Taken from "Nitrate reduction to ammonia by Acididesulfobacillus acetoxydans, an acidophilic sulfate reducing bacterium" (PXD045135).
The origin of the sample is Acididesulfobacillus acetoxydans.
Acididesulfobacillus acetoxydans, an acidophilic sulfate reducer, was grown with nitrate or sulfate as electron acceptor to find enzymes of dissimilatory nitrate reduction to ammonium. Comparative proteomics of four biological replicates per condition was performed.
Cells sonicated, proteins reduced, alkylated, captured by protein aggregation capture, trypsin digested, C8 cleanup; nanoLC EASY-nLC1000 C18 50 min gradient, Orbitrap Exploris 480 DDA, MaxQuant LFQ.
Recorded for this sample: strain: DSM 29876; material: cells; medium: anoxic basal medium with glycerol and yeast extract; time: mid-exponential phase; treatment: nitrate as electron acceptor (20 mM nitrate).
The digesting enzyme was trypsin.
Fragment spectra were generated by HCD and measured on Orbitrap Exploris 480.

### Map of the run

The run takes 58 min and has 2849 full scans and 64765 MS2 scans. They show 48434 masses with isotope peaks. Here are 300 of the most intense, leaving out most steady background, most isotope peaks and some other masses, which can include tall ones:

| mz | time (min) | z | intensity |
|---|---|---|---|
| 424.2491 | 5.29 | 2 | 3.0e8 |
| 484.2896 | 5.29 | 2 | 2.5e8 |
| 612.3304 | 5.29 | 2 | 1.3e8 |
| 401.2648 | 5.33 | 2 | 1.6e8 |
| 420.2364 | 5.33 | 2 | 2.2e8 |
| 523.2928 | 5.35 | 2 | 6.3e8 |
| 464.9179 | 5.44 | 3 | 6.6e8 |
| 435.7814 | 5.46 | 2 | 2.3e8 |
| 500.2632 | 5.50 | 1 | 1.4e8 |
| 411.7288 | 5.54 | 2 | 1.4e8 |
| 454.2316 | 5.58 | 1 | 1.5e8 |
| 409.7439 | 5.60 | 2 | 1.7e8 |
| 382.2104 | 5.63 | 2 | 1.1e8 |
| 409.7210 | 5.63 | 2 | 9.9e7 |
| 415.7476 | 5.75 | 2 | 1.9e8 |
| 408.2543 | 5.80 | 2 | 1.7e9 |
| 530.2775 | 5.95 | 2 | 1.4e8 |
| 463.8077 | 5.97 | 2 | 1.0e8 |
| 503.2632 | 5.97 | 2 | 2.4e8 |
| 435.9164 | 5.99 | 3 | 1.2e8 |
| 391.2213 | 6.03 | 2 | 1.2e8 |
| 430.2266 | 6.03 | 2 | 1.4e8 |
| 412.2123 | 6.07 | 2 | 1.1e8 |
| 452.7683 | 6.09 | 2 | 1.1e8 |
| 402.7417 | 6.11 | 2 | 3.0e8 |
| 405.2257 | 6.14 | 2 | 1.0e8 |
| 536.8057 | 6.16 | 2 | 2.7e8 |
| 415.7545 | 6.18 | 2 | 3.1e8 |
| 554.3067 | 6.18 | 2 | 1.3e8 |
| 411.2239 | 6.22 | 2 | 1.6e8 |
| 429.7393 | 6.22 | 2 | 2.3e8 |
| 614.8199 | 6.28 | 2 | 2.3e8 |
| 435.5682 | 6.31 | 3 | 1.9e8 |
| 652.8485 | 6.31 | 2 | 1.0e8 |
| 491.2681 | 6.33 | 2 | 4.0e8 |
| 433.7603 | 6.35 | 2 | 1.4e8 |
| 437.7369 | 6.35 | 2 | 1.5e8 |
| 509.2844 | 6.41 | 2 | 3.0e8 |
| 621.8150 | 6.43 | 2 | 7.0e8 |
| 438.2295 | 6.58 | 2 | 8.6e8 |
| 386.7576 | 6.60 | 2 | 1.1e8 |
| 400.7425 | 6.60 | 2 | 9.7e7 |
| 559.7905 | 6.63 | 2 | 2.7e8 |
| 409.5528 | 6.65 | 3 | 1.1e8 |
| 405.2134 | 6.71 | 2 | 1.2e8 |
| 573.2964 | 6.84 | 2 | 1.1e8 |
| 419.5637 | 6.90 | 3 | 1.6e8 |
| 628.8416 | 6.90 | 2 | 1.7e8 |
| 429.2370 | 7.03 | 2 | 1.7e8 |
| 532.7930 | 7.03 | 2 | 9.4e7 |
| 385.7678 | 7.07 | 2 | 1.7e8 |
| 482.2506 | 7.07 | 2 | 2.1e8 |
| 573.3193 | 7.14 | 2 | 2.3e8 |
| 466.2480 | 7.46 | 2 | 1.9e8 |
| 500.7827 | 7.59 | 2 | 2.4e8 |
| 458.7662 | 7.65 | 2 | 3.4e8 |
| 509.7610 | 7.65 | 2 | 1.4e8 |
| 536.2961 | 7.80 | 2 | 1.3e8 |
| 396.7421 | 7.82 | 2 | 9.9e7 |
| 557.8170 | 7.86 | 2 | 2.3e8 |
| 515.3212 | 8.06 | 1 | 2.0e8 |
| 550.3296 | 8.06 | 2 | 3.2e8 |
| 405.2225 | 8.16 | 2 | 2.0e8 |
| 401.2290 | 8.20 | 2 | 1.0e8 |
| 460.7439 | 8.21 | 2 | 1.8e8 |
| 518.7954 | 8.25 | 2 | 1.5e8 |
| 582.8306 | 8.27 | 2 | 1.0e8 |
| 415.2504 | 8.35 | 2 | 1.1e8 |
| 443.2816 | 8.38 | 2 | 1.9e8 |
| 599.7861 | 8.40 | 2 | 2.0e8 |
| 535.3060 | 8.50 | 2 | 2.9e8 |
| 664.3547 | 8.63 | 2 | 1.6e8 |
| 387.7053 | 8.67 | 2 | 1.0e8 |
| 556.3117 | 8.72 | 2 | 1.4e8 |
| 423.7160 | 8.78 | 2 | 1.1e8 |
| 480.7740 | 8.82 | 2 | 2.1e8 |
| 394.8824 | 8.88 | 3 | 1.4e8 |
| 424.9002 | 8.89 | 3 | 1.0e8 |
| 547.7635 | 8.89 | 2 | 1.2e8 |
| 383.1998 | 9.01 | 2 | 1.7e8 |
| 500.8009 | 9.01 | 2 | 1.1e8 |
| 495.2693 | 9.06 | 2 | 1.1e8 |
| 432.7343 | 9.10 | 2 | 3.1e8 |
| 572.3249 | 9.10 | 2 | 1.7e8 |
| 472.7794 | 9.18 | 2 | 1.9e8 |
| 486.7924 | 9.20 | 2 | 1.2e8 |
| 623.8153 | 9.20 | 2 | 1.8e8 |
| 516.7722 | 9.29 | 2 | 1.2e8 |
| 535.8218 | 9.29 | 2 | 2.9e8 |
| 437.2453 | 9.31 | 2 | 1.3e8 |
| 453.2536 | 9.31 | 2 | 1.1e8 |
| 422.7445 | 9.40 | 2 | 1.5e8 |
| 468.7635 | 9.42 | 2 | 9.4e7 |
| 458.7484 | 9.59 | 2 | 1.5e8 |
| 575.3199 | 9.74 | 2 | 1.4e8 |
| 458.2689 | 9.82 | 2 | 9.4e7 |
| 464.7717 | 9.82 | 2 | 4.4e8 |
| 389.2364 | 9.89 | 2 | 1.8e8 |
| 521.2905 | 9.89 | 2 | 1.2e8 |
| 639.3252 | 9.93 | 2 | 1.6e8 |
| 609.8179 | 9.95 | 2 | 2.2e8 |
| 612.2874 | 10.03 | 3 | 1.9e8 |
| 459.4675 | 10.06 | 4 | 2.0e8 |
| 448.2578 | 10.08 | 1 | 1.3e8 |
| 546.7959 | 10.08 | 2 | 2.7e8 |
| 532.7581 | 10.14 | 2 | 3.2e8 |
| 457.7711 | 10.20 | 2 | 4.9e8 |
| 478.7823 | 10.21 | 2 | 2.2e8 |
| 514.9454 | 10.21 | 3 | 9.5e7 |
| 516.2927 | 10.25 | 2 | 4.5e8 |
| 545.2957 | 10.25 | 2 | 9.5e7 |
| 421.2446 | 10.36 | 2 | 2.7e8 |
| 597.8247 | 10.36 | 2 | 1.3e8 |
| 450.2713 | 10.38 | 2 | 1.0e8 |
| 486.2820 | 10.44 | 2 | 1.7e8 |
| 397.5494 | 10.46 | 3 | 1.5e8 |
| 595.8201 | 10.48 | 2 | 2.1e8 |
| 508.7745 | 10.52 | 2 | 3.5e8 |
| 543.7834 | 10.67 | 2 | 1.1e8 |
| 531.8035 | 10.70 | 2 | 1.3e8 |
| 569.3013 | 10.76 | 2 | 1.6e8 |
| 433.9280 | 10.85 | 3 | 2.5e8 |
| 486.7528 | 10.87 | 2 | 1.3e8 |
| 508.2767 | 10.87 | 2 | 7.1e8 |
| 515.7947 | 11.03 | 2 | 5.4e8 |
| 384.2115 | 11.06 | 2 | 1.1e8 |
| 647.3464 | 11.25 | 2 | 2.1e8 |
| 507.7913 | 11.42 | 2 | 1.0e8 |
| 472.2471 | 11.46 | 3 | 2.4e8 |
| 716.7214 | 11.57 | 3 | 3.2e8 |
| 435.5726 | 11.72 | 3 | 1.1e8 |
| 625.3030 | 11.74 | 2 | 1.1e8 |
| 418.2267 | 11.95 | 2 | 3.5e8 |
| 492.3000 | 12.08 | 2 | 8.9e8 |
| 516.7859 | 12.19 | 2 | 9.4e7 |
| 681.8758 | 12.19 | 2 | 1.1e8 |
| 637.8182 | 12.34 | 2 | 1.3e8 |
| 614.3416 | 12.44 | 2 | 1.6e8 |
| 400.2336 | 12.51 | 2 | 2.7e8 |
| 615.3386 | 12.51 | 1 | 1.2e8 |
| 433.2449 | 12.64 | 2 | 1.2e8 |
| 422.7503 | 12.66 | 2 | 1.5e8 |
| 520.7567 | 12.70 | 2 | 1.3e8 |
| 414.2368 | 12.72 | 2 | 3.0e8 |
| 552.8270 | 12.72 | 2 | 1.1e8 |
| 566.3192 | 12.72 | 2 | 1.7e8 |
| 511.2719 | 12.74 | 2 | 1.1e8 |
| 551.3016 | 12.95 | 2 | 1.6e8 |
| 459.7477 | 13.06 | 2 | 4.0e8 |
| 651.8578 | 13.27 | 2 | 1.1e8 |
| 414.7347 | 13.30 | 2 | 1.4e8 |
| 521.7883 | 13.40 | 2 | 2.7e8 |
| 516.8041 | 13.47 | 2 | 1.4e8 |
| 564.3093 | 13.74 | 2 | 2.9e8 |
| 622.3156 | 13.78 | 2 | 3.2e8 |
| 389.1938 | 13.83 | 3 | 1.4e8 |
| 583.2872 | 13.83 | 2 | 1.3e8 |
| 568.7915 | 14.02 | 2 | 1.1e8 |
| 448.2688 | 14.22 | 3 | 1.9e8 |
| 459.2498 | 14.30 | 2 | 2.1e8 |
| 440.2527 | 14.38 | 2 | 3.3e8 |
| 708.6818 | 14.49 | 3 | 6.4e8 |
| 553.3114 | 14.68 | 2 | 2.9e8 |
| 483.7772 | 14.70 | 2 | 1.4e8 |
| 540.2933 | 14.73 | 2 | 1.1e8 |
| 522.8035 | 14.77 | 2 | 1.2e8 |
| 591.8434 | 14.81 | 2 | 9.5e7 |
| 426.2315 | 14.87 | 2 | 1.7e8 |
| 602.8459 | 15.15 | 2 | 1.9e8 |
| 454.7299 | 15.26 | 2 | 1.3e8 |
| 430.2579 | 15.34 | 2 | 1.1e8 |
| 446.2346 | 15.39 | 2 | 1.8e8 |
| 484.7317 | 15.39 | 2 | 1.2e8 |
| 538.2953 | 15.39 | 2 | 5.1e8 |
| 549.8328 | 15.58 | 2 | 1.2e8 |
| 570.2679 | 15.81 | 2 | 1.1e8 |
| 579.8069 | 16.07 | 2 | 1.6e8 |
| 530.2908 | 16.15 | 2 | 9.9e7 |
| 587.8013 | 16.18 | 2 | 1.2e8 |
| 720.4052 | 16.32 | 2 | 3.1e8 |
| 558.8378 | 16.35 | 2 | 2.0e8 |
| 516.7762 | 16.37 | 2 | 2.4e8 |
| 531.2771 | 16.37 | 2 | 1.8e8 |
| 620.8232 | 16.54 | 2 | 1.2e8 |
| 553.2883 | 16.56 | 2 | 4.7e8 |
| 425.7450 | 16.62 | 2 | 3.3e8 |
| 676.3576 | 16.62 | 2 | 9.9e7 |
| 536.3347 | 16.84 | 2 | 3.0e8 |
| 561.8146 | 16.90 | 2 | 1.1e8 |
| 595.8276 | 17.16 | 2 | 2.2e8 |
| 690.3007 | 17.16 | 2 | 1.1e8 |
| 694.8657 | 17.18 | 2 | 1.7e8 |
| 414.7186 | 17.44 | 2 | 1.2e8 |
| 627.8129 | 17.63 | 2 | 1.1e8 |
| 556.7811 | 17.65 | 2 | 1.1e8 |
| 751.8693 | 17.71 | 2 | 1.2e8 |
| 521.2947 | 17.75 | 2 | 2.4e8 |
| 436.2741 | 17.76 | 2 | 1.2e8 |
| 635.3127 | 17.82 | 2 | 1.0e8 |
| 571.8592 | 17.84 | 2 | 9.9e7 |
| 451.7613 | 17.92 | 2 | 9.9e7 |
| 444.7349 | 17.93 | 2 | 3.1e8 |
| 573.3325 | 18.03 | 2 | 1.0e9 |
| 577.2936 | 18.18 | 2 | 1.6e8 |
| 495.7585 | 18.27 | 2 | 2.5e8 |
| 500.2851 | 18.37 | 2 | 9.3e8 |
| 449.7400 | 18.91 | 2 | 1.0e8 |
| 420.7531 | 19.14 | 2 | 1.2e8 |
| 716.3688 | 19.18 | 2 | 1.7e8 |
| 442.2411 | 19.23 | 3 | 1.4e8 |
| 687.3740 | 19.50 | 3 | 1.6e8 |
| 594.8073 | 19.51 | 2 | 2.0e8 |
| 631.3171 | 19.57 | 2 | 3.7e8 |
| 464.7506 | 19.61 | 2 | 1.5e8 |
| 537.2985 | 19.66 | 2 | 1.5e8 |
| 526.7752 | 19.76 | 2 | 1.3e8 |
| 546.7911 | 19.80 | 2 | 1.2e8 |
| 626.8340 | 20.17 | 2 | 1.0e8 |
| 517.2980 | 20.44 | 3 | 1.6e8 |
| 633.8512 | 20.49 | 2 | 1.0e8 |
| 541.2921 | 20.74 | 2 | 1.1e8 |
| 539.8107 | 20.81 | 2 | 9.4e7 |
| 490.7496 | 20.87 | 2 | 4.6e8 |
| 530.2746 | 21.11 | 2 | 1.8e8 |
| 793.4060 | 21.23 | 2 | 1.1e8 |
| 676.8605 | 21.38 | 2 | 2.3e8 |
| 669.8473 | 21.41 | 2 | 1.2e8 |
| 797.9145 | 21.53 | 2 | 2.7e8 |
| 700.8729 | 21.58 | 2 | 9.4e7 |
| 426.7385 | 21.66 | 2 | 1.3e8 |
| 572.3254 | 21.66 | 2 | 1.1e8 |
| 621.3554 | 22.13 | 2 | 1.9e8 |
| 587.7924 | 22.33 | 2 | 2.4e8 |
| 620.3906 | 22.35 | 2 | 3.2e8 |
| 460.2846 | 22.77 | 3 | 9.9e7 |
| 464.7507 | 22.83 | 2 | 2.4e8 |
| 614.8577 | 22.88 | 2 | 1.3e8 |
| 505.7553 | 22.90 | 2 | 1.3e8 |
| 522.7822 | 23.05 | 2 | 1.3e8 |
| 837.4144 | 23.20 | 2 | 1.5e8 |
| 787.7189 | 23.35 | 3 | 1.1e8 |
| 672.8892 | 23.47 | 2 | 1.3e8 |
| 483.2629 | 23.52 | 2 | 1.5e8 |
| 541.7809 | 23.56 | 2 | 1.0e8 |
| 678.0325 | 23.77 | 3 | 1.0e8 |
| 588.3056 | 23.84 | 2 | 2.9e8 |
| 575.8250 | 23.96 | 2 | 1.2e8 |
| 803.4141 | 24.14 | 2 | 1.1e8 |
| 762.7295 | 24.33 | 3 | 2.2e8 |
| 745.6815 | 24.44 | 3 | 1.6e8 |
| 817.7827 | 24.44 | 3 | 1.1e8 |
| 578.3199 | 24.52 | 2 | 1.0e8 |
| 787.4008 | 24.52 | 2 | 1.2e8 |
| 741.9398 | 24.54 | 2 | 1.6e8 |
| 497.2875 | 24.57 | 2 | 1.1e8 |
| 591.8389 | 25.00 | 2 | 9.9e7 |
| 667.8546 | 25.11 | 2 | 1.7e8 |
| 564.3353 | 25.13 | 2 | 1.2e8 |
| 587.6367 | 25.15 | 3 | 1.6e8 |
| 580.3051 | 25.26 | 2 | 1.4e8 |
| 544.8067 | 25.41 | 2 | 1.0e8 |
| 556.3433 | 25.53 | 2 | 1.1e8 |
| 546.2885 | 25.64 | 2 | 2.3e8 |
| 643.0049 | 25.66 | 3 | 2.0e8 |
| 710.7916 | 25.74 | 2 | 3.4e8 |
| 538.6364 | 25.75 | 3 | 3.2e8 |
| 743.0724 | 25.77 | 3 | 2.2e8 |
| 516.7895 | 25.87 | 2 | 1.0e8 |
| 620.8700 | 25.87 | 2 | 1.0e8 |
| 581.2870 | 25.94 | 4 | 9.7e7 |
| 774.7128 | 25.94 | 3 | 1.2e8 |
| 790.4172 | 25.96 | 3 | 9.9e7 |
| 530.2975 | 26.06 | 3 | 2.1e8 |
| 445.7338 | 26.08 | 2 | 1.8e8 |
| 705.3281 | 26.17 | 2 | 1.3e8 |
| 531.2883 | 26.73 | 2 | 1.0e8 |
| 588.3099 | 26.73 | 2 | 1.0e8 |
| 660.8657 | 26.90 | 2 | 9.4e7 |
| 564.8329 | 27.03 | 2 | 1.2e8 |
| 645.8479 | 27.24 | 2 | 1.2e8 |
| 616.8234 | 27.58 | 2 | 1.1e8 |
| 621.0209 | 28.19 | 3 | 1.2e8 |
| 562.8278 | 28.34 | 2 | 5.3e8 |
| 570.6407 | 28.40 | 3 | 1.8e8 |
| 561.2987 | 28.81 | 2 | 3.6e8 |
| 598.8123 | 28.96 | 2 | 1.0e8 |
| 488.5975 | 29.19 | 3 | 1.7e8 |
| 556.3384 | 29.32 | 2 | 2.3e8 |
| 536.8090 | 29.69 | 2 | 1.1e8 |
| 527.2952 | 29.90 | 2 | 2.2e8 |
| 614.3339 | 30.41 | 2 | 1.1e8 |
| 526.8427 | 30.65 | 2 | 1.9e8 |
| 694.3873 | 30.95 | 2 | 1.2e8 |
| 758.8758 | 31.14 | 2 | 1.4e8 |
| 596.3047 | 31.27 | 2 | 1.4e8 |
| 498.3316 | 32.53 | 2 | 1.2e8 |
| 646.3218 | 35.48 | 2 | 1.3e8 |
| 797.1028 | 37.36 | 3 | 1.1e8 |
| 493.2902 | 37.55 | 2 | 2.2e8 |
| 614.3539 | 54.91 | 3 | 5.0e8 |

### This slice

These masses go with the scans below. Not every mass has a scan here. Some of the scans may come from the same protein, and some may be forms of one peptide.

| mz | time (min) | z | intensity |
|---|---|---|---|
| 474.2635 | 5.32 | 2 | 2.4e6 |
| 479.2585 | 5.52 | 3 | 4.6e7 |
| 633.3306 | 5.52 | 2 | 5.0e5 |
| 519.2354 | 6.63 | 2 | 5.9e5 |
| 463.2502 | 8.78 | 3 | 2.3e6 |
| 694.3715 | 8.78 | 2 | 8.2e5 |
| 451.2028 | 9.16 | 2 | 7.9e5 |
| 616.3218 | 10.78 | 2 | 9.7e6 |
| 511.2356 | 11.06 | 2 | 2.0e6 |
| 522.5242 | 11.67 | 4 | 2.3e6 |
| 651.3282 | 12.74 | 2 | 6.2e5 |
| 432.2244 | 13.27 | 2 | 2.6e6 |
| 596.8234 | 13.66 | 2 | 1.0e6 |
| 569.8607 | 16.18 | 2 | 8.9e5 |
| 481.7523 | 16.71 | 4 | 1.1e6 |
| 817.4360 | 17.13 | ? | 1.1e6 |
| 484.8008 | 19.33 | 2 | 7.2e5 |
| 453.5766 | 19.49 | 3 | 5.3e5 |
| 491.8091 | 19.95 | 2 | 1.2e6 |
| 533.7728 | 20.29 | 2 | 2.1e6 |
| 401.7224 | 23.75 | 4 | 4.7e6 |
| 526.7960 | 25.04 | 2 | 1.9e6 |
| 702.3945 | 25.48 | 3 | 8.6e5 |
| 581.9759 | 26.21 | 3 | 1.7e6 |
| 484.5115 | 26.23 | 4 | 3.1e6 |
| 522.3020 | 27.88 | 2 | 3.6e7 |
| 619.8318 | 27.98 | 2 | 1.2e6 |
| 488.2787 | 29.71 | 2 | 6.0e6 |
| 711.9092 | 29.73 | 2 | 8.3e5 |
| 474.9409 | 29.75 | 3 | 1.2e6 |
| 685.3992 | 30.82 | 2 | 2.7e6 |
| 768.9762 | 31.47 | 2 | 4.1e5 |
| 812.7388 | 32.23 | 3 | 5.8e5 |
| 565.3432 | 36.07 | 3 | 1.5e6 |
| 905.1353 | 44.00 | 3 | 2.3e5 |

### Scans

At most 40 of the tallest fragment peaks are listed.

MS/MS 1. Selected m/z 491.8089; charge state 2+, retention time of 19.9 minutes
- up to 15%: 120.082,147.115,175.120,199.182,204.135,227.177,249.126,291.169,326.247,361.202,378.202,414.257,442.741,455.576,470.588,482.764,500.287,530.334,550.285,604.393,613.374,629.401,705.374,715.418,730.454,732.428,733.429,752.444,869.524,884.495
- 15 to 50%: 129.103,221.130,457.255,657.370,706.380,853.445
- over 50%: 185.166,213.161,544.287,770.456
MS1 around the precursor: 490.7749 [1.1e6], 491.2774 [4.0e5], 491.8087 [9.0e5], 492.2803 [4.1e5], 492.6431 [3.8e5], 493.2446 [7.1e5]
Sequence: IVLLSPQGR, very strong, 99%
Annotated peaks:
m/z 770.46: y7
m/z 185.17: a2
m/z 544.29: y5
m/z 213.16: b2
m/z 657.37: y6
m/z 457.26: y4
m/z 175.12: y1
m/z 326.25: b3
m/z 869.52: y8
m/z 199.18: internal-LL-CO
m/z 227.18: internal-LL
m/z 752.44: y7-H2O

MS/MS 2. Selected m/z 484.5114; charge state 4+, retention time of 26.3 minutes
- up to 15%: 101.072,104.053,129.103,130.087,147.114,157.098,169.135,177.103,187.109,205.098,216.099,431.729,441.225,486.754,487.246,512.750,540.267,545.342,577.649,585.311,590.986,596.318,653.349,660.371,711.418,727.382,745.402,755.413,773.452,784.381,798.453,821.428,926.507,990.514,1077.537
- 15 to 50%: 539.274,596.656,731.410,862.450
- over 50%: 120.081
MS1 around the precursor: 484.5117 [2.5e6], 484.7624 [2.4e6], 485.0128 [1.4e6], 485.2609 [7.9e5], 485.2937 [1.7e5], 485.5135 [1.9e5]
Sequence: FGVRPSTISQMADRLEK, very strong, 99%
Annotated peaks:
m/z 120.08: F immonium
m/z 596.66: y16+++
m/z 539.27: y9++
m/z 731.41: y6
m/z 862.45: y7
m/z 745.40: b7
m/z 104.05: M immonium
m/z 147.11: y1
m/z 487.25: y8-NH3++
m/z 577.65: y15+++
m/z 129.10: y1-H2O
m/z 216.10: internal-SQ
m/z 821.43: b15-H2O++
m/z 431.73: y7++
m/z 660.37: y5
m/z 101.07: Q immonium
m/z 1077.54: y9
m/z 130.09: y1-NH3
m/z 545.34: y4
m/z 205.10: b2
m/z 486.75: y8-H2O++
m/z 990.51: y8
m/z 177.10: a2
m/z 157.10: internal-GV

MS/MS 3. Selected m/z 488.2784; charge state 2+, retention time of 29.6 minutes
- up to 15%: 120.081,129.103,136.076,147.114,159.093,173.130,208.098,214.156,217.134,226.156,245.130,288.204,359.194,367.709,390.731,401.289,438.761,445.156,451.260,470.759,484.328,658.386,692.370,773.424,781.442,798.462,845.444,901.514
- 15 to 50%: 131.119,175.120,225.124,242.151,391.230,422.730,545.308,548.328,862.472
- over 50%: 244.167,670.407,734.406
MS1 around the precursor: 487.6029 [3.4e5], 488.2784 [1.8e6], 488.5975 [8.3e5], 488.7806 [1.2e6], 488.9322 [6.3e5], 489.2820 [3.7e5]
Sequence: LQWM(+15.99)LLR, very strong, 99%
Annotated peaks:
m/z 734.41: y5
m/z 670.41: y5-CH4SO
m/z 242.15: b2
m/z 548.33: y4
m/z 175.12: y1
m/z 225.12: b2-NH3
m/z 862.47: y6
m/z 484.33: y4-CH4SO
m/z 401.29: y3
m/z 845.44: y6-NH3
m/z 798.46: y6-CH4SO
m/z 288.20: y2
m/z 159.09: W immonium
m/z 359.19: y5-NH3++
m/z 214.16: a2
m/z 367.71: y5++

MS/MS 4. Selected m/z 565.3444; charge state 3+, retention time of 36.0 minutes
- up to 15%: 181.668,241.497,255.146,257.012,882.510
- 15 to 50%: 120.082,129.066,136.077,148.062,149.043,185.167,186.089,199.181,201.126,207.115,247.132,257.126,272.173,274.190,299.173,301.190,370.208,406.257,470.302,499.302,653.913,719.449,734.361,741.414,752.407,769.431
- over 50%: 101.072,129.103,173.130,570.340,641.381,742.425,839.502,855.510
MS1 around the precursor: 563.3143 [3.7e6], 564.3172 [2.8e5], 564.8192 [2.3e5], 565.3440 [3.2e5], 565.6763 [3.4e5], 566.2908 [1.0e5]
Sequence: AGQLLDKILTAANLPR, strong, 90%
Annotated peaks:
m/z 742.43: y7
m/z 570.34: y5
m/z 641.38: y6
m/z 839.50: b8
m/z 101.07: a2
m/z 855.51: y8
m/z 257.13: b3
m/z 499.30: y4
m/z 129.07: b2
m/z 719.45: y13++
m/z 186.09: internal-GQ
m/z 272.17: y2
m/z 470.30: internal-LLDK
m/z 299.17: internal-GQL
m/z 370.21: b4
m/z 255.15: y2-NH3

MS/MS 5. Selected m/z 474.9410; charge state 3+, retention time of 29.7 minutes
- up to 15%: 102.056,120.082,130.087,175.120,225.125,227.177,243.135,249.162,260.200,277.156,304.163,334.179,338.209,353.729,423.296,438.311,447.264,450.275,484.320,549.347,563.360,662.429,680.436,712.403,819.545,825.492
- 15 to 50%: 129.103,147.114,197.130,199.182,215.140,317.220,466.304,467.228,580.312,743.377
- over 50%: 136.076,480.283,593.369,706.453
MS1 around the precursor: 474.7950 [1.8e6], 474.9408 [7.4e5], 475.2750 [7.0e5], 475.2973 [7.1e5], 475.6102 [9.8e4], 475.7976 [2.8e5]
Sequence: ELKLPVYLYER, very strong, 99%
Annotated peaks:
m/z 136.08: Y immonium
m/z 467.23: y3
m/z 215.14: a2
m/z 580.31: y4
m/z 743.38: y5
m/z 197.13: internal-PV
m/z 466.30: b4-H2O
m/z 243.14: b2
m/z 175.12: y1
m/z 662.43: b6-H2O
m/z 484.32: b4
m/z 249.16: internal-YL-CO
m/z 225.13: b2-H2O
m/z 563.36: b5-H2O
m/z 680.44: b6
m/z 102.06: a1
m/z 277.16: internal-YL
m/z 304.16: y2
m/z 438.31: internal-KLPV
m/z 825.49: b7-H2O
Likely interfering peptide: ELLIYGLK (2+), giving y1 147.11, y2 260.20, y3 317.22, y4 480.28, y5 593.37, y6 706.45

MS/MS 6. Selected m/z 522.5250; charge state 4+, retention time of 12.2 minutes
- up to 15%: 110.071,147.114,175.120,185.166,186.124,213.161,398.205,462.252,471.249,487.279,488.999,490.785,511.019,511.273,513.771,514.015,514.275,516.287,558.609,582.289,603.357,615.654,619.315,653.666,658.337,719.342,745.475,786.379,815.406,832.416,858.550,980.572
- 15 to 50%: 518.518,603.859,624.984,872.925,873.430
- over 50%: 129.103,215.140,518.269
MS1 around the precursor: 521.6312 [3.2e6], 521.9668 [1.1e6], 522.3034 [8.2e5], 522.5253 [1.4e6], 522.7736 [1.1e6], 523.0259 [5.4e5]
Sequence: KDHDRVANVEKHEDAKPV, strong, 90%
Annotated peaks:
m/z 215.14: y2
m/z 518.27: b9++
m/z 624.98: b16+++
m/z 873.43: b15++ 13C
m/z 872.93: b15++
m/z 398.21: y7++
m/z 653.67: y17+++
m/z 110.07: H immonium
m/z 582.29: b15+++
m/z 658.34: y6
m/z 462.25: y8++
m/z 558.61: b14+++

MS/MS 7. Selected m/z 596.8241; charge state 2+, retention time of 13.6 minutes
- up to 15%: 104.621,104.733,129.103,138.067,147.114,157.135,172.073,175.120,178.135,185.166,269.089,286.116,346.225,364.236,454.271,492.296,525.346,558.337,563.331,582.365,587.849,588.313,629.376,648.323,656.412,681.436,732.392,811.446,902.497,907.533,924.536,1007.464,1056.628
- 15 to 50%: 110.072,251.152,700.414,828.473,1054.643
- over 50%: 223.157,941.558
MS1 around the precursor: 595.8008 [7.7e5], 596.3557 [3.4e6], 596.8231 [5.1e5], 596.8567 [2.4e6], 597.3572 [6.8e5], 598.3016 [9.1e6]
Sequence: NGNPEVGPPAIK, strong, 90%
Annotated peaks:
m/z 129.10: y1-H2O
m/z 907.53: y9
m/z 588.31: parent-NH3++
m/z 582.37: y6
m/z 454.27: y9++
m/z 681.44: y7
m/z 147.11: y1
m/z 286.12: b3
m/z 172.07: b2
m/z 525.35: y5
m/z 269.09: b3-NH3
Likely interfering peptide: HILQAANAVVR (2+), giving y1 175.12, b2 251.15, b3 364.24, b4 492.30, y5 558.34, b5 563.33, y6 629.38, y7 700.41, y8 828.47, y9 941.56, y10 1054.64

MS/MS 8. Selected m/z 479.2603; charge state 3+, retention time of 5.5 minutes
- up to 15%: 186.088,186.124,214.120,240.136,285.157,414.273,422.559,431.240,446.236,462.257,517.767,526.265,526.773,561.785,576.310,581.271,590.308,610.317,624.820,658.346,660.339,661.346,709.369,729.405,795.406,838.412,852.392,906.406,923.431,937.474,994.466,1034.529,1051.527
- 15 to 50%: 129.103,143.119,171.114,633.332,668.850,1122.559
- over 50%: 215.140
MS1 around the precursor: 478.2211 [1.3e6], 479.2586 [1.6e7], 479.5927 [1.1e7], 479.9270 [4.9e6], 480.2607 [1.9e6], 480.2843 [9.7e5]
Relative to scan 6, this peptide measures about 651.31 Da lighter. Shared peaks include that scan's y2, y6 and y8++.
Sequence: VANVEKHEDAKPV, very strong, 99%
Annotated peaks:
m/z 215.14: y2
m/z 143.12: a2
m/z 171.11: b2
m/z 668.85: y12++
m/z 633.33: y11++
m/z 526.77: y9++
m/z 446.24: y12+++
m/z 285.16: b3
m/z 186.12: internal-NV-CO
m/z 576.31: y10++
m/z 186.09: internal-AN
m/z 795.41: y7
m/z 462.26: y8++
m/z 1034.53: y9-H2O
m/z 414.27: y4
m/z 422.56: y11+++
m/z 517.77: y9-H2O++
m/z 214.12: internal-NV
m/z 624.82: y11-NH3++
m/z 660.34: y12-NH3++
m/z 658.35: y6

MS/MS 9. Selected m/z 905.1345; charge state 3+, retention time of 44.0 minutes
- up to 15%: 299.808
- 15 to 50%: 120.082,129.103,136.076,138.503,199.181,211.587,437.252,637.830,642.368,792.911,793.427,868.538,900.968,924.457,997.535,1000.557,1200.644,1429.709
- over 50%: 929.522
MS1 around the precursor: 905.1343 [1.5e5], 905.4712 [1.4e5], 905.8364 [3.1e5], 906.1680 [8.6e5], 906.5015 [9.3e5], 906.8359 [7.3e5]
Sequence: KSGGNVVLLSEAEYNNLMENLYVR as its M+1 isotope, weak, 55%
Annotated peaks:
m/z 136.08: Y immonium
m/z 924.46: y7
m/z 1429.71: b14-H2O
m/z 868.54: b9
m/z 437.25: y3
m/z 642.37: b7
m/z 793.43: y6

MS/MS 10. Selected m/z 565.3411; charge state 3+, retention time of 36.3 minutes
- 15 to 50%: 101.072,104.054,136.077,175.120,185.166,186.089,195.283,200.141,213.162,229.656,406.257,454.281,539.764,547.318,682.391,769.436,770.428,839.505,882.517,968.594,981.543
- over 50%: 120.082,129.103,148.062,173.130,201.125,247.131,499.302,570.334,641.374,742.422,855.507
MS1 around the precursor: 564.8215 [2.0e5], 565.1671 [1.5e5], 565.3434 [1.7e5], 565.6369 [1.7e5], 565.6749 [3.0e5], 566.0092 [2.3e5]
The same precursor as scan 4 and at about the same time. Recurring here: that scan's b8, y4, y5, y6, y7 and y8.
Sequence: AGQLLDKILTAANLPR, strong, 90%
Annotated peaks:
m/z 742.42: y7
m/z 570.33: y5
m/z 641.37: y6
m/z 499.30: y4
m/z 855.51: y8
m/z 101.07: a2
m/z 839.51: b8
m/z 175.12: y1
m/z 968.59: y9

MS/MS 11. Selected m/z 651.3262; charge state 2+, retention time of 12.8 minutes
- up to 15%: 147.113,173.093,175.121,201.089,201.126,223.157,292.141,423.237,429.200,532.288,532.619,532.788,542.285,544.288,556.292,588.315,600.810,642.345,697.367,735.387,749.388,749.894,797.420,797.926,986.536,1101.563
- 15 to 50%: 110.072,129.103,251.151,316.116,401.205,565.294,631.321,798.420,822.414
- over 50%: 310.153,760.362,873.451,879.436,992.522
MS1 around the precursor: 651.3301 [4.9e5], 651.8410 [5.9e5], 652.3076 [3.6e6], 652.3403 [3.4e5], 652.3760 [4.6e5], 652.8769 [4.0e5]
Sequence: AEDIIESGQSPR, very strong, 99%
Annotated peaks:
m/z 873.45: y8
m/z 760.36: y7
m/z 316.12: b3
m/z 631.32: y6
m/z 401.21: a4
m/z 429.20: b4
m/z 201.09: b2
m/z 175.12: y1
m/z 173.09: a2
m/z 544.29: y5
m/z 1101.56: y10
m/z 542.29: b5
m/z 986.54: y9
Likely interfering peptide: TAHLGSFSSPAAR (2+), giving b3 310.15, b4 423.24, y6 588.32, y7 735.39, y8 822.41, y9 879.44, y10 992.52

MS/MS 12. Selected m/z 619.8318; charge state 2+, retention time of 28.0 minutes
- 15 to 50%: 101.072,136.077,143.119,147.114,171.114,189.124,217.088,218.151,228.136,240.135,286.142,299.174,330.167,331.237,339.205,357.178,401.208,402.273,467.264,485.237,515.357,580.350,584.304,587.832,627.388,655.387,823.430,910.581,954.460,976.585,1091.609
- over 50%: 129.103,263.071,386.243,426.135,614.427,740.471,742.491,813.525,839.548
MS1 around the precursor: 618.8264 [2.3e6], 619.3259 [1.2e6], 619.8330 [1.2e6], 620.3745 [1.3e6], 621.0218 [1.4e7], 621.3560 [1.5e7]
Sequence: M(+15.99)DYAQVLALAK, very strong, 99%
Annotated peaks:
m/z 813.53: y8
m/z 426.14: b3
m/z 263.07: b2
m/z 742.49: y7
m/z 614.43: y6
m/z 129.10: y1-H2O
m/z 136.08: Y immonium
m/z 218.15: y2
m/z 976.59: y9
m/z 515.36: y5
m/z 402.27: y4
m/z 299.17: internal-AQV
m/z 147.11: y1
m/z 331.24: y3
m/z 587.83: parent-CH4SO++
m/z 228.14: internal-QV
m/z 101.07: Q immonium
m/z 1091.61: y10
Likely interfering peptide: TDLAVLQIPAAK (2+), giving b3 330.17, y4 386.24, b4 401.21, y6 627.39, y7 740.47, y9 910.58

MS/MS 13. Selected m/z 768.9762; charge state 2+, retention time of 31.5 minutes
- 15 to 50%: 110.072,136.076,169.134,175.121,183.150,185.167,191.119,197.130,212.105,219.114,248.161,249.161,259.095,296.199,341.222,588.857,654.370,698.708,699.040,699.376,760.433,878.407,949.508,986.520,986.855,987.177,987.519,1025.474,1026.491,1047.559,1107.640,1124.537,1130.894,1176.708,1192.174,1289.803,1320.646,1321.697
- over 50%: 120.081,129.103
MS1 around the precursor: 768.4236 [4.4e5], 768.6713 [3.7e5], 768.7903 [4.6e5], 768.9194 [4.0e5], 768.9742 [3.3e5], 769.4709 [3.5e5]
Sequence: IGPWRLPATLAITK, weak, 60%
Annotated peaks:
m/z 129.10: y1-H2O
m/z 248.16: y2
m/z 1176.71: b11
m/z 588.86: b11++

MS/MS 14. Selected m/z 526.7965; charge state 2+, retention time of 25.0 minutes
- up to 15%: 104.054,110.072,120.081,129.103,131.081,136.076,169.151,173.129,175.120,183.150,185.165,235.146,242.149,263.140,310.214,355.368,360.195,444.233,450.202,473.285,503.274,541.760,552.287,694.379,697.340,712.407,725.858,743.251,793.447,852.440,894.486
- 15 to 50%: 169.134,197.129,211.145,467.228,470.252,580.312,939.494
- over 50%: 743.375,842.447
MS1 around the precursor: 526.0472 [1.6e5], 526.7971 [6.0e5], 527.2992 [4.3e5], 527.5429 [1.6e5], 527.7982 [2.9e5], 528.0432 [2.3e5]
Relative to scan 5, this peptide measures about 370.22 Da lighter. Recurring here: scan 5's y1, y3, y4 and y5. Shifted by that mass: scan 5's b6 to 310.21 (b3 here).
Sequence: LPVYLYER, very strong, 99%
Annotated peaks:
m/z 743.38: y5
m/z 842.45: y6
m/z 470.25: y7++
m/z 169.13: internal-PV-CO
m/z 939.49: y7
m/z 580.31: y4
m/z 197.13: internal-PV
m/z 211.15: b2
m/z 467.23: y3
m/z 183.15: a2
m/z 175.12: y1
m/z 136.08: Y immonium
m/z 360.20: internal-PVY
m/z 310.21: b3
m/z 263.14: internal-VY
m/z 450.20: y3-NH3
m/z 235.15: internal-VY-CO

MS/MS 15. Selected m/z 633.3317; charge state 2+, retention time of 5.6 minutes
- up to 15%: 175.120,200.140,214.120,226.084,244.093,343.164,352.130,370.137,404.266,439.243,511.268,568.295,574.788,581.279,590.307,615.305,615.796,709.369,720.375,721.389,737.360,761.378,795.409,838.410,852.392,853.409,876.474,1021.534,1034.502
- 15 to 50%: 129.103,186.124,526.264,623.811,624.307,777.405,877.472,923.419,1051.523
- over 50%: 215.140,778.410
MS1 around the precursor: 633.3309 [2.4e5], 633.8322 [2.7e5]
Sequence: NVEKHEDAKPV, very strong, 99%
Annotated peaks:
m/z 215.14: y2
m/z 1051.52: b9
m/z 777.41: y7-H2O
m/z 526.26: b9++
m/z 923.42: b8
m/z 186.12: a2
m/z 852.39: b7
m/z 737.36: b6
m/z 214.12: b2
m/z 709.37: a6
m/z 795.41: y7
m/z 574.79: b10++
m/z 1034.50: b9-NH3
m/z 590.31: b5-H2O
m/z 343.16: b3
m/z 200.14: internal-AK

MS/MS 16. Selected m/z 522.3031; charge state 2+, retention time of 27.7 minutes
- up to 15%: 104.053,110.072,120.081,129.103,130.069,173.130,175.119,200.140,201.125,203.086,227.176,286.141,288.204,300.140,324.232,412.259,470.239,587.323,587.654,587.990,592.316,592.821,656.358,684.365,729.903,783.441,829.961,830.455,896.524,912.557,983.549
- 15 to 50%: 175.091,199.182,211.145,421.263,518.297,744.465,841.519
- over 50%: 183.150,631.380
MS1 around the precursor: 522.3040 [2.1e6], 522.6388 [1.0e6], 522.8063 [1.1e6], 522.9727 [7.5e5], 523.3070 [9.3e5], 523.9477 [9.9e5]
Sequence: MAPILTELR, very strong, 99%
Annotated peaks:
m/z 631.38: y5
m/z 183.15: internal-PI-CO
m/z 841.52: y7
m/z 421.26: y7++
m/z 744.47: y6
m/z 518.30: y4
m/z 211.15: internal-PI
m/z 175.09: a2
m/z 199.18: internal-IL-CO
m/z 104.05: M immonium
m/z 288.20: y2
m/z 203.09: b2
m/z 175.12: y1
m/z 227.18: internal-IL
m/z 912.56: y8
m/z 324.23: internal-PIL
m/z 300.14: b3
m/z 412.26: y7-H2O++

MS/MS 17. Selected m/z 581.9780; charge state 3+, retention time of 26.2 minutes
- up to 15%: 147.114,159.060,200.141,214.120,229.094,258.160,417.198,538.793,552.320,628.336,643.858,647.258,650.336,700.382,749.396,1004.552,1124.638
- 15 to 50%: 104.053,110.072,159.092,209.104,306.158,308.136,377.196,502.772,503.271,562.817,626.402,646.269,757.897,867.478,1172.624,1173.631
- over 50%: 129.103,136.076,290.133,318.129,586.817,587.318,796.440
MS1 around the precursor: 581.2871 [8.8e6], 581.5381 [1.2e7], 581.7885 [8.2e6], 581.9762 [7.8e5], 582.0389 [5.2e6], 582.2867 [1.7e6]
Sequence: GGVQFMPTYHPAAVLR, strong, 90%
Annotated peaks:
m/z 136.08: Y immonium
m/z 110.07: H immonium
m/z 104.05: M immonium
m/z 626.40: y6
m/z 562.82: y10++
m/z 306.16: internal-HPA
m/z 377.20: internal-HPAA
m/z 214.12: b3
m/z 1124.64: y10
m/z 628.34: y11++
Likely interfering peptide: MWVNDYNNLPAHAPFGGYKK (4+), giving y1 147.11, b2 318.13, b3 417.20, y5 552.32, b5 646.27, y7 796.44, y8 867.48, y11 1172.62

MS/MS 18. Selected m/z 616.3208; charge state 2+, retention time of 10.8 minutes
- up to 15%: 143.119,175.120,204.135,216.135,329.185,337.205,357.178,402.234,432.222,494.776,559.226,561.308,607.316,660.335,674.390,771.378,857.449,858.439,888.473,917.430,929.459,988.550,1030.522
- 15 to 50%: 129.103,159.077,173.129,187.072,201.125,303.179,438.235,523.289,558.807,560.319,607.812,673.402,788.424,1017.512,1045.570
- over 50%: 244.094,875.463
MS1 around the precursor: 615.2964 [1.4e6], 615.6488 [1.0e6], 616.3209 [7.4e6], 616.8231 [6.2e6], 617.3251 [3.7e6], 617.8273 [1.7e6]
Sequence: DAGLSDIKEQR, very strong, 99%
Annotated peaks:
m/z 875.46: y7
m/z 244.09: b3
m/z 523.29: y9++
m/z 788.42: y6
m/z 673.40: y5
m/z 438.24: y7++
m/z 560.32: y4
m/z 173.13: internal-LS-CO
m/z 303.18: y2
m/z 558.81: y10++
m/z 1045.57: y9
m/z 187.07: b2
m/z 159.08: a2
m/z 607.81: parent-NH3++
m/z 201.13: internal-LS
m/z 494.78: y8++
m/z 607.32: parent-H2O++
m/z 432.22: y3
m/z 329.19: a4
m/z 357.18: b4
m/z 175.12: y1
m/z 988.55: y8
m/z 857.45: y7-H2O
m/z 337.21: y5++
m/z 858.44: y7-NH3
m/z 929.46: b9

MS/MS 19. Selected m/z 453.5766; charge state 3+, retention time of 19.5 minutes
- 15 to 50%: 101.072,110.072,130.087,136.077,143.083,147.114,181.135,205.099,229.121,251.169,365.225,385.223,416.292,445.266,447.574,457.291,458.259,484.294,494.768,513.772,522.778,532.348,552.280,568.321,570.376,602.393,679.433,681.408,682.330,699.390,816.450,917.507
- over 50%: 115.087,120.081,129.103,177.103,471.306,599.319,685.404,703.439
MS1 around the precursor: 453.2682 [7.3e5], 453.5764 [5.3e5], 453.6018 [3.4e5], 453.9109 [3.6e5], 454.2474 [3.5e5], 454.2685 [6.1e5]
Sequence: AALDATMDLGRPK, very strong, 99%
Annotated peaks:
m/z 129.10: y1-H2O
m/z 685.40: y6
m/z 115.09: a2
m/z 816.45: y7
m/z 143.08: b2
m/z 570.38: y5
m/z 447.57: parent-H2O+++
m/z 457.29: y4
m/z 494.77: y9++
m/z 147.11: y1
m/z 552.28: y10++
m/z 130.09: y1-NH3
Likely interfering peptide: RIDVDVQTGKVK (3+), giving b3 385.22, b4 484.29, y5 532.35, b5 599.32

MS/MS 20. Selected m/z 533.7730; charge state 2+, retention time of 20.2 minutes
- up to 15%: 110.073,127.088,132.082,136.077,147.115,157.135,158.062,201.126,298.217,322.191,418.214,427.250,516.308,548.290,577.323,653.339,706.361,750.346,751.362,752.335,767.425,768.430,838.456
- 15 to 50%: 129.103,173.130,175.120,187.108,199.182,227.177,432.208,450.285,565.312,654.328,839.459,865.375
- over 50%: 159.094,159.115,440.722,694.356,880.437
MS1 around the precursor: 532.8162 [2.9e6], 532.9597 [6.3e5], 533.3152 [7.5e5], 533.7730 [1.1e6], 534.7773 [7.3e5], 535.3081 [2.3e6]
Sequence: SVWEDFRK, very strong, 99%
Annotated peaks:
m/z 159.12: a2
m/z 880.44: y6
m/z 159.09: W immonium
m/z 694.36: y5
m/z 440.72: y6++
m/z 450.29: y3
m/z 432.21: y6-NH3++
m/z 565.31: y4
m/z 129.10: y1-H2O
m/z 187.11: b2
m/z 548.29: y4-NH3
m/z 147.12: y1

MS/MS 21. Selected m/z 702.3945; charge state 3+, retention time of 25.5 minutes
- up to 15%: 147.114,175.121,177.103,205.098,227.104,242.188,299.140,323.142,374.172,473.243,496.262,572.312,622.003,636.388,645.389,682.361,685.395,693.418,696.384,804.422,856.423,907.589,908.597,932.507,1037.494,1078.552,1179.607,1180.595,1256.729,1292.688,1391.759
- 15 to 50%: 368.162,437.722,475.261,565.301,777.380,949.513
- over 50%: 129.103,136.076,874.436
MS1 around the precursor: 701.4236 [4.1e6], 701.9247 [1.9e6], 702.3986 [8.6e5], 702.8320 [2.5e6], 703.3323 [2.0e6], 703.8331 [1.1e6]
Sequence: LKPEFVVITEPTDGKIYR, strong, 90%
Annotated peaks:
m/z 136.08: Y immonium
m/z 949.51: y8
m/z 475.26: y8++
m/z 1179.61: y10
m/z 932.51: y16++
m/z 1292.69: y11
m/z 374.17: internal-PEF
m/z 572.31: internal-PEFVV
m/z 636.39: y5
m/z 473.24: internal-PEFV
m/z 242.19: b2
m/z 1391.76: y12
m/z 622.00: y16+++
m/z 1078.55: y9
m/z 696.38: y12++
m/z 175.12: y1
m/z 685.40: internal-PEFVVI
Likely interfering peptide: GFYYPPDPASYK (2+), giving y1 147.11, b2 205.10, b3 368.16, y5 565.30, y7 777.38, y8 874.44, y9 1037.49

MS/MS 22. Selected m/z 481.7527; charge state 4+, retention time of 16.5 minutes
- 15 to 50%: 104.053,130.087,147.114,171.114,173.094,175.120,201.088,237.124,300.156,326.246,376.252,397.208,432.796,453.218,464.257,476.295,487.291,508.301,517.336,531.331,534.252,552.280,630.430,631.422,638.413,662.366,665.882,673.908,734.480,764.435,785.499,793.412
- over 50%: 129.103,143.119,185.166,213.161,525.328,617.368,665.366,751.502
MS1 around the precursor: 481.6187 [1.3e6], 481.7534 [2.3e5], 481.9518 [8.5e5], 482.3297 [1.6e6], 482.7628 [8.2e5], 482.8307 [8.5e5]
Sequence: RGEYEGLKESIKTEER, weak, 60%
Annotated peaks:
m/z 534.25: y4
m/z 175.12: y1
m/z 464.26: b12+++

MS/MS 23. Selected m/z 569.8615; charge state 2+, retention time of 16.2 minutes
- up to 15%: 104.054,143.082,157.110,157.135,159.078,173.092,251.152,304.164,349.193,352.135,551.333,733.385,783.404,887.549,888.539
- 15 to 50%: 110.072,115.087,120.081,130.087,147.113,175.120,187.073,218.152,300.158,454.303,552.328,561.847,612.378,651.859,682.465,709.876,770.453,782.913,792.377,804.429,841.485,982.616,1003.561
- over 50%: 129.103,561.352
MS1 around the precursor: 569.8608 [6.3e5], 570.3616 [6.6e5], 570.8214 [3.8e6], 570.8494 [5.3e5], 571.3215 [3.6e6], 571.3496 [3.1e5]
Sequence: RIVLLSPQGR, strong, 90%
Annotated peaks:
m/z 561.35: parent-NH3++
m/z 770.45: y7
m/z 175.12: y1
m/z 682.47: b6
m/z 982.62: y9
m/z 157.11: y1-H2O

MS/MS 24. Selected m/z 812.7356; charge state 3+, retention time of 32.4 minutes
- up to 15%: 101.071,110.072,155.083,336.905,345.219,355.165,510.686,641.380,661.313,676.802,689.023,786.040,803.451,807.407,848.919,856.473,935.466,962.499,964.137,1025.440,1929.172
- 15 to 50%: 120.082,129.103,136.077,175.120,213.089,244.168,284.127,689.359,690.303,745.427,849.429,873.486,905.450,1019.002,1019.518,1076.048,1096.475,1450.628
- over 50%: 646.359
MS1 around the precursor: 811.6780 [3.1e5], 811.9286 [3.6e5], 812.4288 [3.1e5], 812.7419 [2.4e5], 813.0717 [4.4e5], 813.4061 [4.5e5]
Sequence: LYEYGHDFAPDAAIQVPGFTPK, strong, 90%
Annotated peaks:
m/z 646.36: y6
m/z 1096.48: b9
m/z 1450.63: b13
m/z 136.08: Y immonium
m/z 690.30: b12++
m/z 745.43: y7
m/z 129.10: y1-H2O
m/z 873.49: y8
m/z 120.08: F immonium
m/z 284.13: internal-APD
m/z 244.17: y2
m/z 213.09: internal-PD
m/z 101.07: Q immonium
m/z 355.17: internal-APDA
m/z 1025.44: b8
m/z 345.22: y3
m/z 155.08: internal-PG
m/z 110.07: H immonium

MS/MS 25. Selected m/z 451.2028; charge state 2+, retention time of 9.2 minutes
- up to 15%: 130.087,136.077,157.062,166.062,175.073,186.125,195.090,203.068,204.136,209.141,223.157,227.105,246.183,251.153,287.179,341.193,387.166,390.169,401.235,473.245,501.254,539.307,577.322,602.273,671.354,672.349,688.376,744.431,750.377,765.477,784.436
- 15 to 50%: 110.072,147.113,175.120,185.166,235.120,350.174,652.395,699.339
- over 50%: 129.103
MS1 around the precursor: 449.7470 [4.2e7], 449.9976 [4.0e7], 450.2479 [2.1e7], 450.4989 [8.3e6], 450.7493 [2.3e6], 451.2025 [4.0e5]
Sequence: SDPEYYK, very strong, 98%
Annotated peaks:
m/z 129.10: y1-H2O
m/z 350.17: y5++
m/z 699.34: y5
m/z 147.11: y1
m/z 175.07: a2
m/z 136.08: Y immonium
m/z 130.09: y1-NH3
m/z 390.17: internal-PEY
m/z 473.25: y3
m/z 203.07: b2

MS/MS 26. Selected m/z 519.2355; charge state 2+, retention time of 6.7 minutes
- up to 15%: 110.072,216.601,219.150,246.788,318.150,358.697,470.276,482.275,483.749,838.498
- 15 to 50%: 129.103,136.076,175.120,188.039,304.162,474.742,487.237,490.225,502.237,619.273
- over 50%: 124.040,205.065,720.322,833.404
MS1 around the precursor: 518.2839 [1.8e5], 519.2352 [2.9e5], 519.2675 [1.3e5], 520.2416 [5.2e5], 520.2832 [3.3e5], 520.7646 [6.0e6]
Sequence: GM(+15.99)LTEGEER, very strong, 99%
Annotated peaks:
m/z 833.40: y7
m/z 720.32: y6
m/z 205.07: b2
m/z 619.27: y5
m/z 490.23: y4
m/z 487.24: parent-CH4SO++
m/z 175.12: y1
m/z 304.16: y2
m/z 318.15: b3

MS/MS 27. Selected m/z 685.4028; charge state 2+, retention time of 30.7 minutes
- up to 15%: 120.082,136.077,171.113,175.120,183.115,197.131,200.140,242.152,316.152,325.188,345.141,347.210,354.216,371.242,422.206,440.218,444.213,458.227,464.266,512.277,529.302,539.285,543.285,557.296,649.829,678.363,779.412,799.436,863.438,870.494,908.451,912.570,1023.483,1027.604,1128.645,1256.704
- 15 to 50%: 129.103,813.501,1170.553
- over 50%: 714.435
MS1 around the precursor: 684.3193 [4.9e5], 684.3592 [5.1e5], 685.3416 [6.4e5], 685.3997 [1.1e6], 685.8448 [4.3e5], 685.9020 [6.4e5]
Sequence: LGATDVVPFVPVR, very strong, 99%
Annotated peaks:
m/z 714.44: y6
m/z 813.50: y7
m/z 912.57: y8
m/z 1027.60: y9
m/z 371.24: y3
m/z 1128.65: y10
m/z 171.11: b2
m/z 175.12: y1
m/z 557.30: b6
m/z 458.23: b5
m/z 120.08: F immonium
m/z 316.15: internal-TDV
m/z 440.22: b5-H2O
m/z 539.29: b6-H2O
m/z 529.30: a6
m/z 242.15: b3
m/z 354.22: y3-NH3
m/z 1256.70: y12
m/z 325.19: b4-H2O
m/z 197.13: internal-VP
m/z 345.14: internal-GATD
Likely interfering peptide: AKFDETVDAAFR (2+), giving b2 200.14, b3 347.21, y4 464.27, y6 678.36, y7 779.41, y8 908.45, y9 1023.48, y10 1170.55

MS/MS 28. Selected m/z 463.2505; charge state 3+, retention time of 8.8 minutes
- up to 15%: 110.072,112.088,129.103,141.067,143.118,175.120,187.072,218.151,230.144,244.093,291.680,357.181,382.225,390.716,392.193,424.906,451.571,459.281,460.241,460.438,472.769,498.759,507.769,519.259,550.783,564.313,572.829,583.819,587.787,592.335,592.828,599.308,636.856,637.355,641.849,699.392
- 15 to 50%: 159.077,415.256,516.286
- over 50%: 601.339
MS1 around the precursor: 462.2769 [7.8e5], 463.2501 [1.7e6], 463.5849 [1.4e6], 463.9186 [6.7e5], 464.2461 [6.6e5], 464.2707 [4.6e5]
Compared with scan 18, this peptide measures about 156.10 Da heavier. Recurring here: scan 18's b2, b3, b4 and y1. Moved by the same mass, divided by the ion's charge: scan 18's y2 to 459.28 (y3 here), y5++ to 415.26 (y6++ here), y7++ to 516.29 (y8++ here), y8++ to 572.83 (y9++ here), y9++ to 601.34 (y10++ here).
Sequence: DAGLSDIKEQRR, very strong, 99%
Annotated peaks:
m/z 601.34: y10++
m/z 516.29: y8++
m/z 159.08: a2
m/z 415.26: y6++
m/z 187.07: b2
m/z 572.83: y9++
m/z 244.09: b3
m/z 592.83: y10-NH3++
m/z 175.12: y1
m/z 472.77: y7++
m/z 507.77: y8-NH3++
m/z 637.36: y11++ 13C
m/z 636.86: y11++
m/z 592.34: y10-H2O++
m/z 424.91: y11+++
m/z 459.28: y3
m/z 699.39: y5-NH3
m/z 357.18: b4
m/z 112.09: R-NH3 immonium
m/z 230.14: y3++
m/z 564.31: y9-NH3++

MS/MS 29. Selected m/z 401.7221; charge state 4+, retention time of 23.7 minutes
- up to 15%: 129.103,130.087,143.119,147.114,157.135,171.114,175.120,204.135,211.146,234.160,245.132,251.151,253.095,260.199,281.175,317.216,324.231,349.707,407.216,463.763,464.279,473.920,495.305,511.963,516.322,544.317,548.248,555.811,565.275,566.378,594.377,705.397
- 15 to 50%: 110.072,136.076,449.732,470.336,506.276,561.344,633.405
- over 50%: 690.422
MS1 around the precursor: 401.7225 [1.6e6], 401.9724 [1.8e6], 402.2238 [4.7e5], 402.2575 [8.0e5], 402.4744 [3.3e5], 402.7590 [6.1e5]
Sequence: ALHENLLDHPFLGK, very strong, 99%
Annotated peaks:
m/z 110.07: H immonium
m/z 561.34: y5
m/z 129.10: y1-H2O
m/z 544.32: y5-NH3
m/z 147.11: y1
m/z 565.28: b5
m/z 407.22: y7++
m/z 463.76: y8++
m/z 204.14: y2
m/z 281.18: y5++
m/z 464.28: y4
m/z 317.22: y3
m/z 130.09: y1-NH3
m/z 349.71: y6++
m/z 473.92: y12+++
m/z 157.14: a2
m/z 548.25: b5-NH3

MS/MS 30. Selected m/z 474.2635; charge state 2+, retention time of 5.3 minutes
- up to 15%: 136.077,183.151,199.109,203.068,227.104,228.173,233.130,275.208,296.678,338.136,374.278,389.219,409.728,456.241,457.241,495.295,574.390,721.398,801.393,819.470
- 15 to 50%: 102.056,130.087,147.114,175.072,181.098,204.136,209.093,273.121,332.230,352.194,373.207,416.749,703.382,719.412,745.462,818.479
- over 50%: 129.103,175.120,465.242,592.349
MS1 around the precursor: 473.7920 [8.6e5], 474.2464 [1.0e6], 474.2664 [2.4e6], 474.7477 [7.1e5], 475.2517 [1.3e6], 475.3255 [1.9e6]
Sequence: DSGNSIVKK, very strong, 99%
Annotated peaks:
m/z 129.10: y1-H2O
m/z 745.46: y7
m/z 147.11: y1
m/z 175.07: a2
m/z 416.75: y8++
m/z 130.09: y1-NH3
m/z 203.07: b2
m/z 275.21: y2
m/z 574.39: y5
m/z 374.28: y3

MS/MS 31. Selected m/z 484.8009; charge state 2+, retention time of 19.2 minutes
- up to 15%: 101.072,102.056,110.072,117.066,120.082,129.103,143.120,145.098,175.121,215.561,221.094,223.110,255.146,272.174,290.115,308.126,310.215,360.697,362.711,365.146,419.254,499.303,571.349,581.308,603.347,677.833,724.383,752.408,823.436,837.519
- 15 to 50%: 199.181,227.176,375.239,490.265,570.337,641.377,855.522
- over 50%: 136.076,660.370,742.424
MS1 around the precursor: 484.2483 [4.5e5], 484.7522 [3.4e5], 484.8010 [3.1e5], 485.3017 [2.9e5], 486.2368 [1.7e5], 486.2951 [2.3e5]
Compared with scan 10, the neutral mass is about 725.41 Da lighter. Recurring here: scan 10's y1, y4, y5, y6, y7 and y8.
Sequence: ILTAANLPR, very strong, 99%
Annotated peaks:
m/z 742.42: y7
m/z 199.18: a2
m/z 641.38: y6
m/z 227.18: b2
m/z 570.34: y5
m/z 855.52: y8
m/z 175.12: y1
m/z 499.30: y4
m/z 255.15: y2-NH3
m/z 419.25: y8-H2O++
m/z 272.17: y2
m/z 362.71: y7-H2O++
m/z 310.22: b3-H2O
Likely interfering peptide: GSYGIDISR (2+), giving b3 308.13, b4 365.15, y3 375.24, y4 490.27, y5 603.35, y6 660.37, y7 823.44

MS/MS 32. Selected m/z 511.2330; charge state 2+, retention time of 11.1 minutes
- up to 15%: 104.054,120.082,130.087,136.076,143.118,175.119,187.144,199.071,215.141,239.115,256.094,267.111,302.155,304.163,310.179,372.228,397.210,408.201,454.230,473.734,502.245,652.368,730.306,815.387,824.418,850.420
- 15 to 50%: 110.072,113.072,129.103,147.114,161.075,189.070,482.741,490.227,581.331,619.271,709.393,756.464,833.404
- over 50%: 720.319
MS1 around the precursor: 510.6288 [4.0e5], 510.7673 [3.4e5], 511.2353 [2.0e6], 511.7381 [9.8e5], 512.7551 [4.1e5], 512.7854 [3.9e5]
Against scan 26, this peptide measures about 16.00 Da lighter. Recurring here: that scan's y1, y2, y4, y5, y6 and y7.
Sequence: GMLTEGEER, strong, 90%
Annotated peaks:
m/z 720.32: y6
m/z 619.27: y5
m/z 833.40: y7
m/z 490.23: y4
m/z 161.08: a2
m/z 189.07: b2
m/z 187.14: internal-LT-CO
m/z 304.16: y2
m/z 175.12: y1
m/z 215.14: internal-LT
m/z 815.39: y7-H2O
m/z 302.16: b3
m/z 408.20: y7-H2O++
m/z 104.05: M immonium

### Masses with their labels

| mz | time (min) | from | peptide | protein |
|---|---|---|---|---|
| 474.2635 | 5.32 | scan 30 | DSGNSIVKK | Uncharacterized protein (A0A8S0VVS4) |
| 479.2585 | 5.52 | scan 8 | VANVEKHEDAKPV | Uncharacterized protein (A0A8S0VVS4) |
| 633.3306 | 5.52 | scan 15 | NVEKHEDAKPV | Uncharacterized protein (A0A8S0VVS4) |
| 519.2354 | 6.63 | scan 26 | GM(+15.99)LTEGEER | Helix_turn_helix multiple antibiotic resistance protein (A0A8S0VVY5) |
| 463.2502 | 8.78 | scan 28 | DAGLSDIKEQRR | Cobalt ABC transporter, inner membrane subunit CbiQ (A0A8S0WX18) |
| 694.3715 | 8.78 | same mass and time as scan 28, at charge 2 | DAGLSDIKEQRR | Cobalt ABC transporter, inner membrane subunit CbiQ (A0A8S0WX18) |
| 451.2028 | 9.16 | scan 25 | SDPEYYK | Antitoxin (A0A8S0WXH5) |
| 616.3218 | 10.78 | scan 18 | DAGLSDIKEQR | Cobalt ABC transporter, inner membrane subunit CbiQ (A0A8S0WX18) |
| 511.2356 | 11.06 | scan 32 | GMLTEGEER | Helix_turn_helix multiple antibiotic resistance protein (A0A8S0VVY5) |
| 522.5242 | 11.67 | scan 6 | KDHDRVANVEKHEDAKPV | Uncharacterized protein (A0A8S0VVS4) |
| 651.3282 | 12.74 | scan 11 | AEDIIESGQSPR | ROK family (A0A8S0VYJ7) |
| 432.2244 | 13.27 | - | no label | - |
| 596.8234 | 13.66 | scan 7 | NGNPEVGPPAIK | Carbohydrate ABC transporter substrate-binding protein, CUT1 (A0A8S0Y4K7) |
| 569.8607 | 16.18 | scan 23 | RIVLLSPQGR | trmD |
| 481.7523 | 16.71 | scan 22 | RGEYEGLKESIKTEER (uncertain) | glutamate formimidoyltransferase (A0A8S0W6X4), if the peptide is right |
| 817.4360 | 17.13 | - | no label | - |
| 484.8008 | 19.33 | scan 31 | ILTAANLPR | Type-4 uracil-DNA glycosylase (A0A8S0WH84) |
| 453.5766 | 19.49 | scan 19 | AALDATMDLGRPK | pyrR |
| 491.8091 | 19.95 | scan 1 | IVLLSPQGR | trmD |
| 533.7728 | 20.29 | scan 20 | SVWEDFRK | Type-4 uracil-DNA glycosylase (A0A8S0WH84) |
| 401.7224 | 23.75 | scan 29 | ALHENLLDHPFLGK | M20/DapE protein YgeY (A0A8S0W5B2) |
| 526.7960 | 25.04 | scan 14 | LPVYLYER | glutamate formimidoyltransferase (A0A8S0W6X4) |
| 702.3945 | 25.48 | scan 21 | LKPEFVVITEPTDGKIYR | M20/DapE protein YgeY (A0A8S0W5B2) |
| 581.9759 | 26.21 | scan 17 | GGVQFMPTYHPAAVLR | Type-4 uracil-DNA glycosylase (A0A8S0WH84) |
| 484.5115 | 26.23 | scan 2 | FGVRPSTISQMADRLEK | Helix_turn_helix multiple antibiotic resistance protein (A0A8S0VVY5) |
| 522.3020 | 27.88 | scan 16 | MAPILTELR | M20/DapE protein YgeY (A0A8S0W5B2) |
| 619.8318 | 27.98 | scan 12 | M(+15.99)DYAQVLALAK | M20/DapE protein YgeY (A0A8S0W5B2) |
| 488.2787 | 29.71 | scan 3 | LQWM(+15.99)LLR | Helix_turn_helix multiple antibiotic resistance protein (A0A8S0VVY5) |
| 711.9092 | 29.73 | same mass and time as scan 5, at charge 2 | ELKLPVYLYER | glutamate formimidoyltransferase (A0A8S0W6X4) |
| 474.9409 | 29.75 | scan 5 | ELKLPVYLYER | glutamate formimidoyltransferase (A0A8S0W6X4) |
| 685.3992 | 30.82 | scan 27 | LGATDVVPFVPVR | glutamate formimidoyltransferase (A0A8S0W6X4) |
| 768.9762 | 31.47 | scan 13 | IGPWRLPATLAITK (uncertain) | Cobalt ABC transporter, inner membrane subunit CbiQ (A0A8S0WX18), if the peptide is right |
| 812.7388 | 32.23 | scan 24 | LYEYGHDFAPDAAIQVPGFTPK | Uncharacterized protein (A0A8S0VVS4) |
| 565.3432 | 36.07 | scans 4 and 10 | AGQLLDKILTAANLPR | Type-4 uracil-DNA glycosylase (A0A8S0WH84) |
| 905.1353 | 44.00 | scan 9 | KSGGNVVLLSEAEYNNLMENLYVR as its M+1 isotope (uncertain) | Antitoxin (A0A8S0WXH5), if the peptide is right |

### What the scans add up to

- Scans 1 and 23: 2 peptides of tRNA (guanine-N(1)-)-methyltransferase (trmD, A0A8S0X0Q5). These scans cover residues 83-92 of its 283 residues.
- Scans 2, 3, 26 and 32: 3 peptides of Helix_turn_helix multiple antibiotic resistance protein (DEACI_0875, A0A8S0VVY5). These scans cover residues 24-32, 36-42 and 59-75 of its 142 residues.
- Scans 4, 10, 17, 20 and 31: 4 peptides of Type-4 uracil-DNA glycosylase (DEACI_0387, A0A8S0WH84). These scans cover residues 70-85, 157-172 and 179-186 of its 201 residues.
- Scans 5, 14 and 27: 3 peptides of glutamate formimidoyltransferase (DEACI_0871, A0A8S0W6X4). These scans cover residues 109-121 and 142-152 of its 322 residues. Scan 22 may belong here too.
- Scans 6, 8, 15, 24 and 30: 5 peptides of Uncharacterized protein (DEACI_0712, A0A8S0VVS4). These scans cover residues 124-145 and 190-215 of its 215 residues.
- Scans 12, 16, 21 and 29: 4 peptides of M20/DapE protein YgeY (DEACI_0290, A0A8S0W5B2). These scans cover residues 1-11, 161-178 and 210-232 of its 414 residues.
- Scans 18 and 28: 2 peptides of Cobalt ABC transporter, inner membrane subunit CbiQ (DEACI_1324, A0A8S0WX18). These scans cover residues 234-245 of its 313 residues. Scan 13 may belong here too.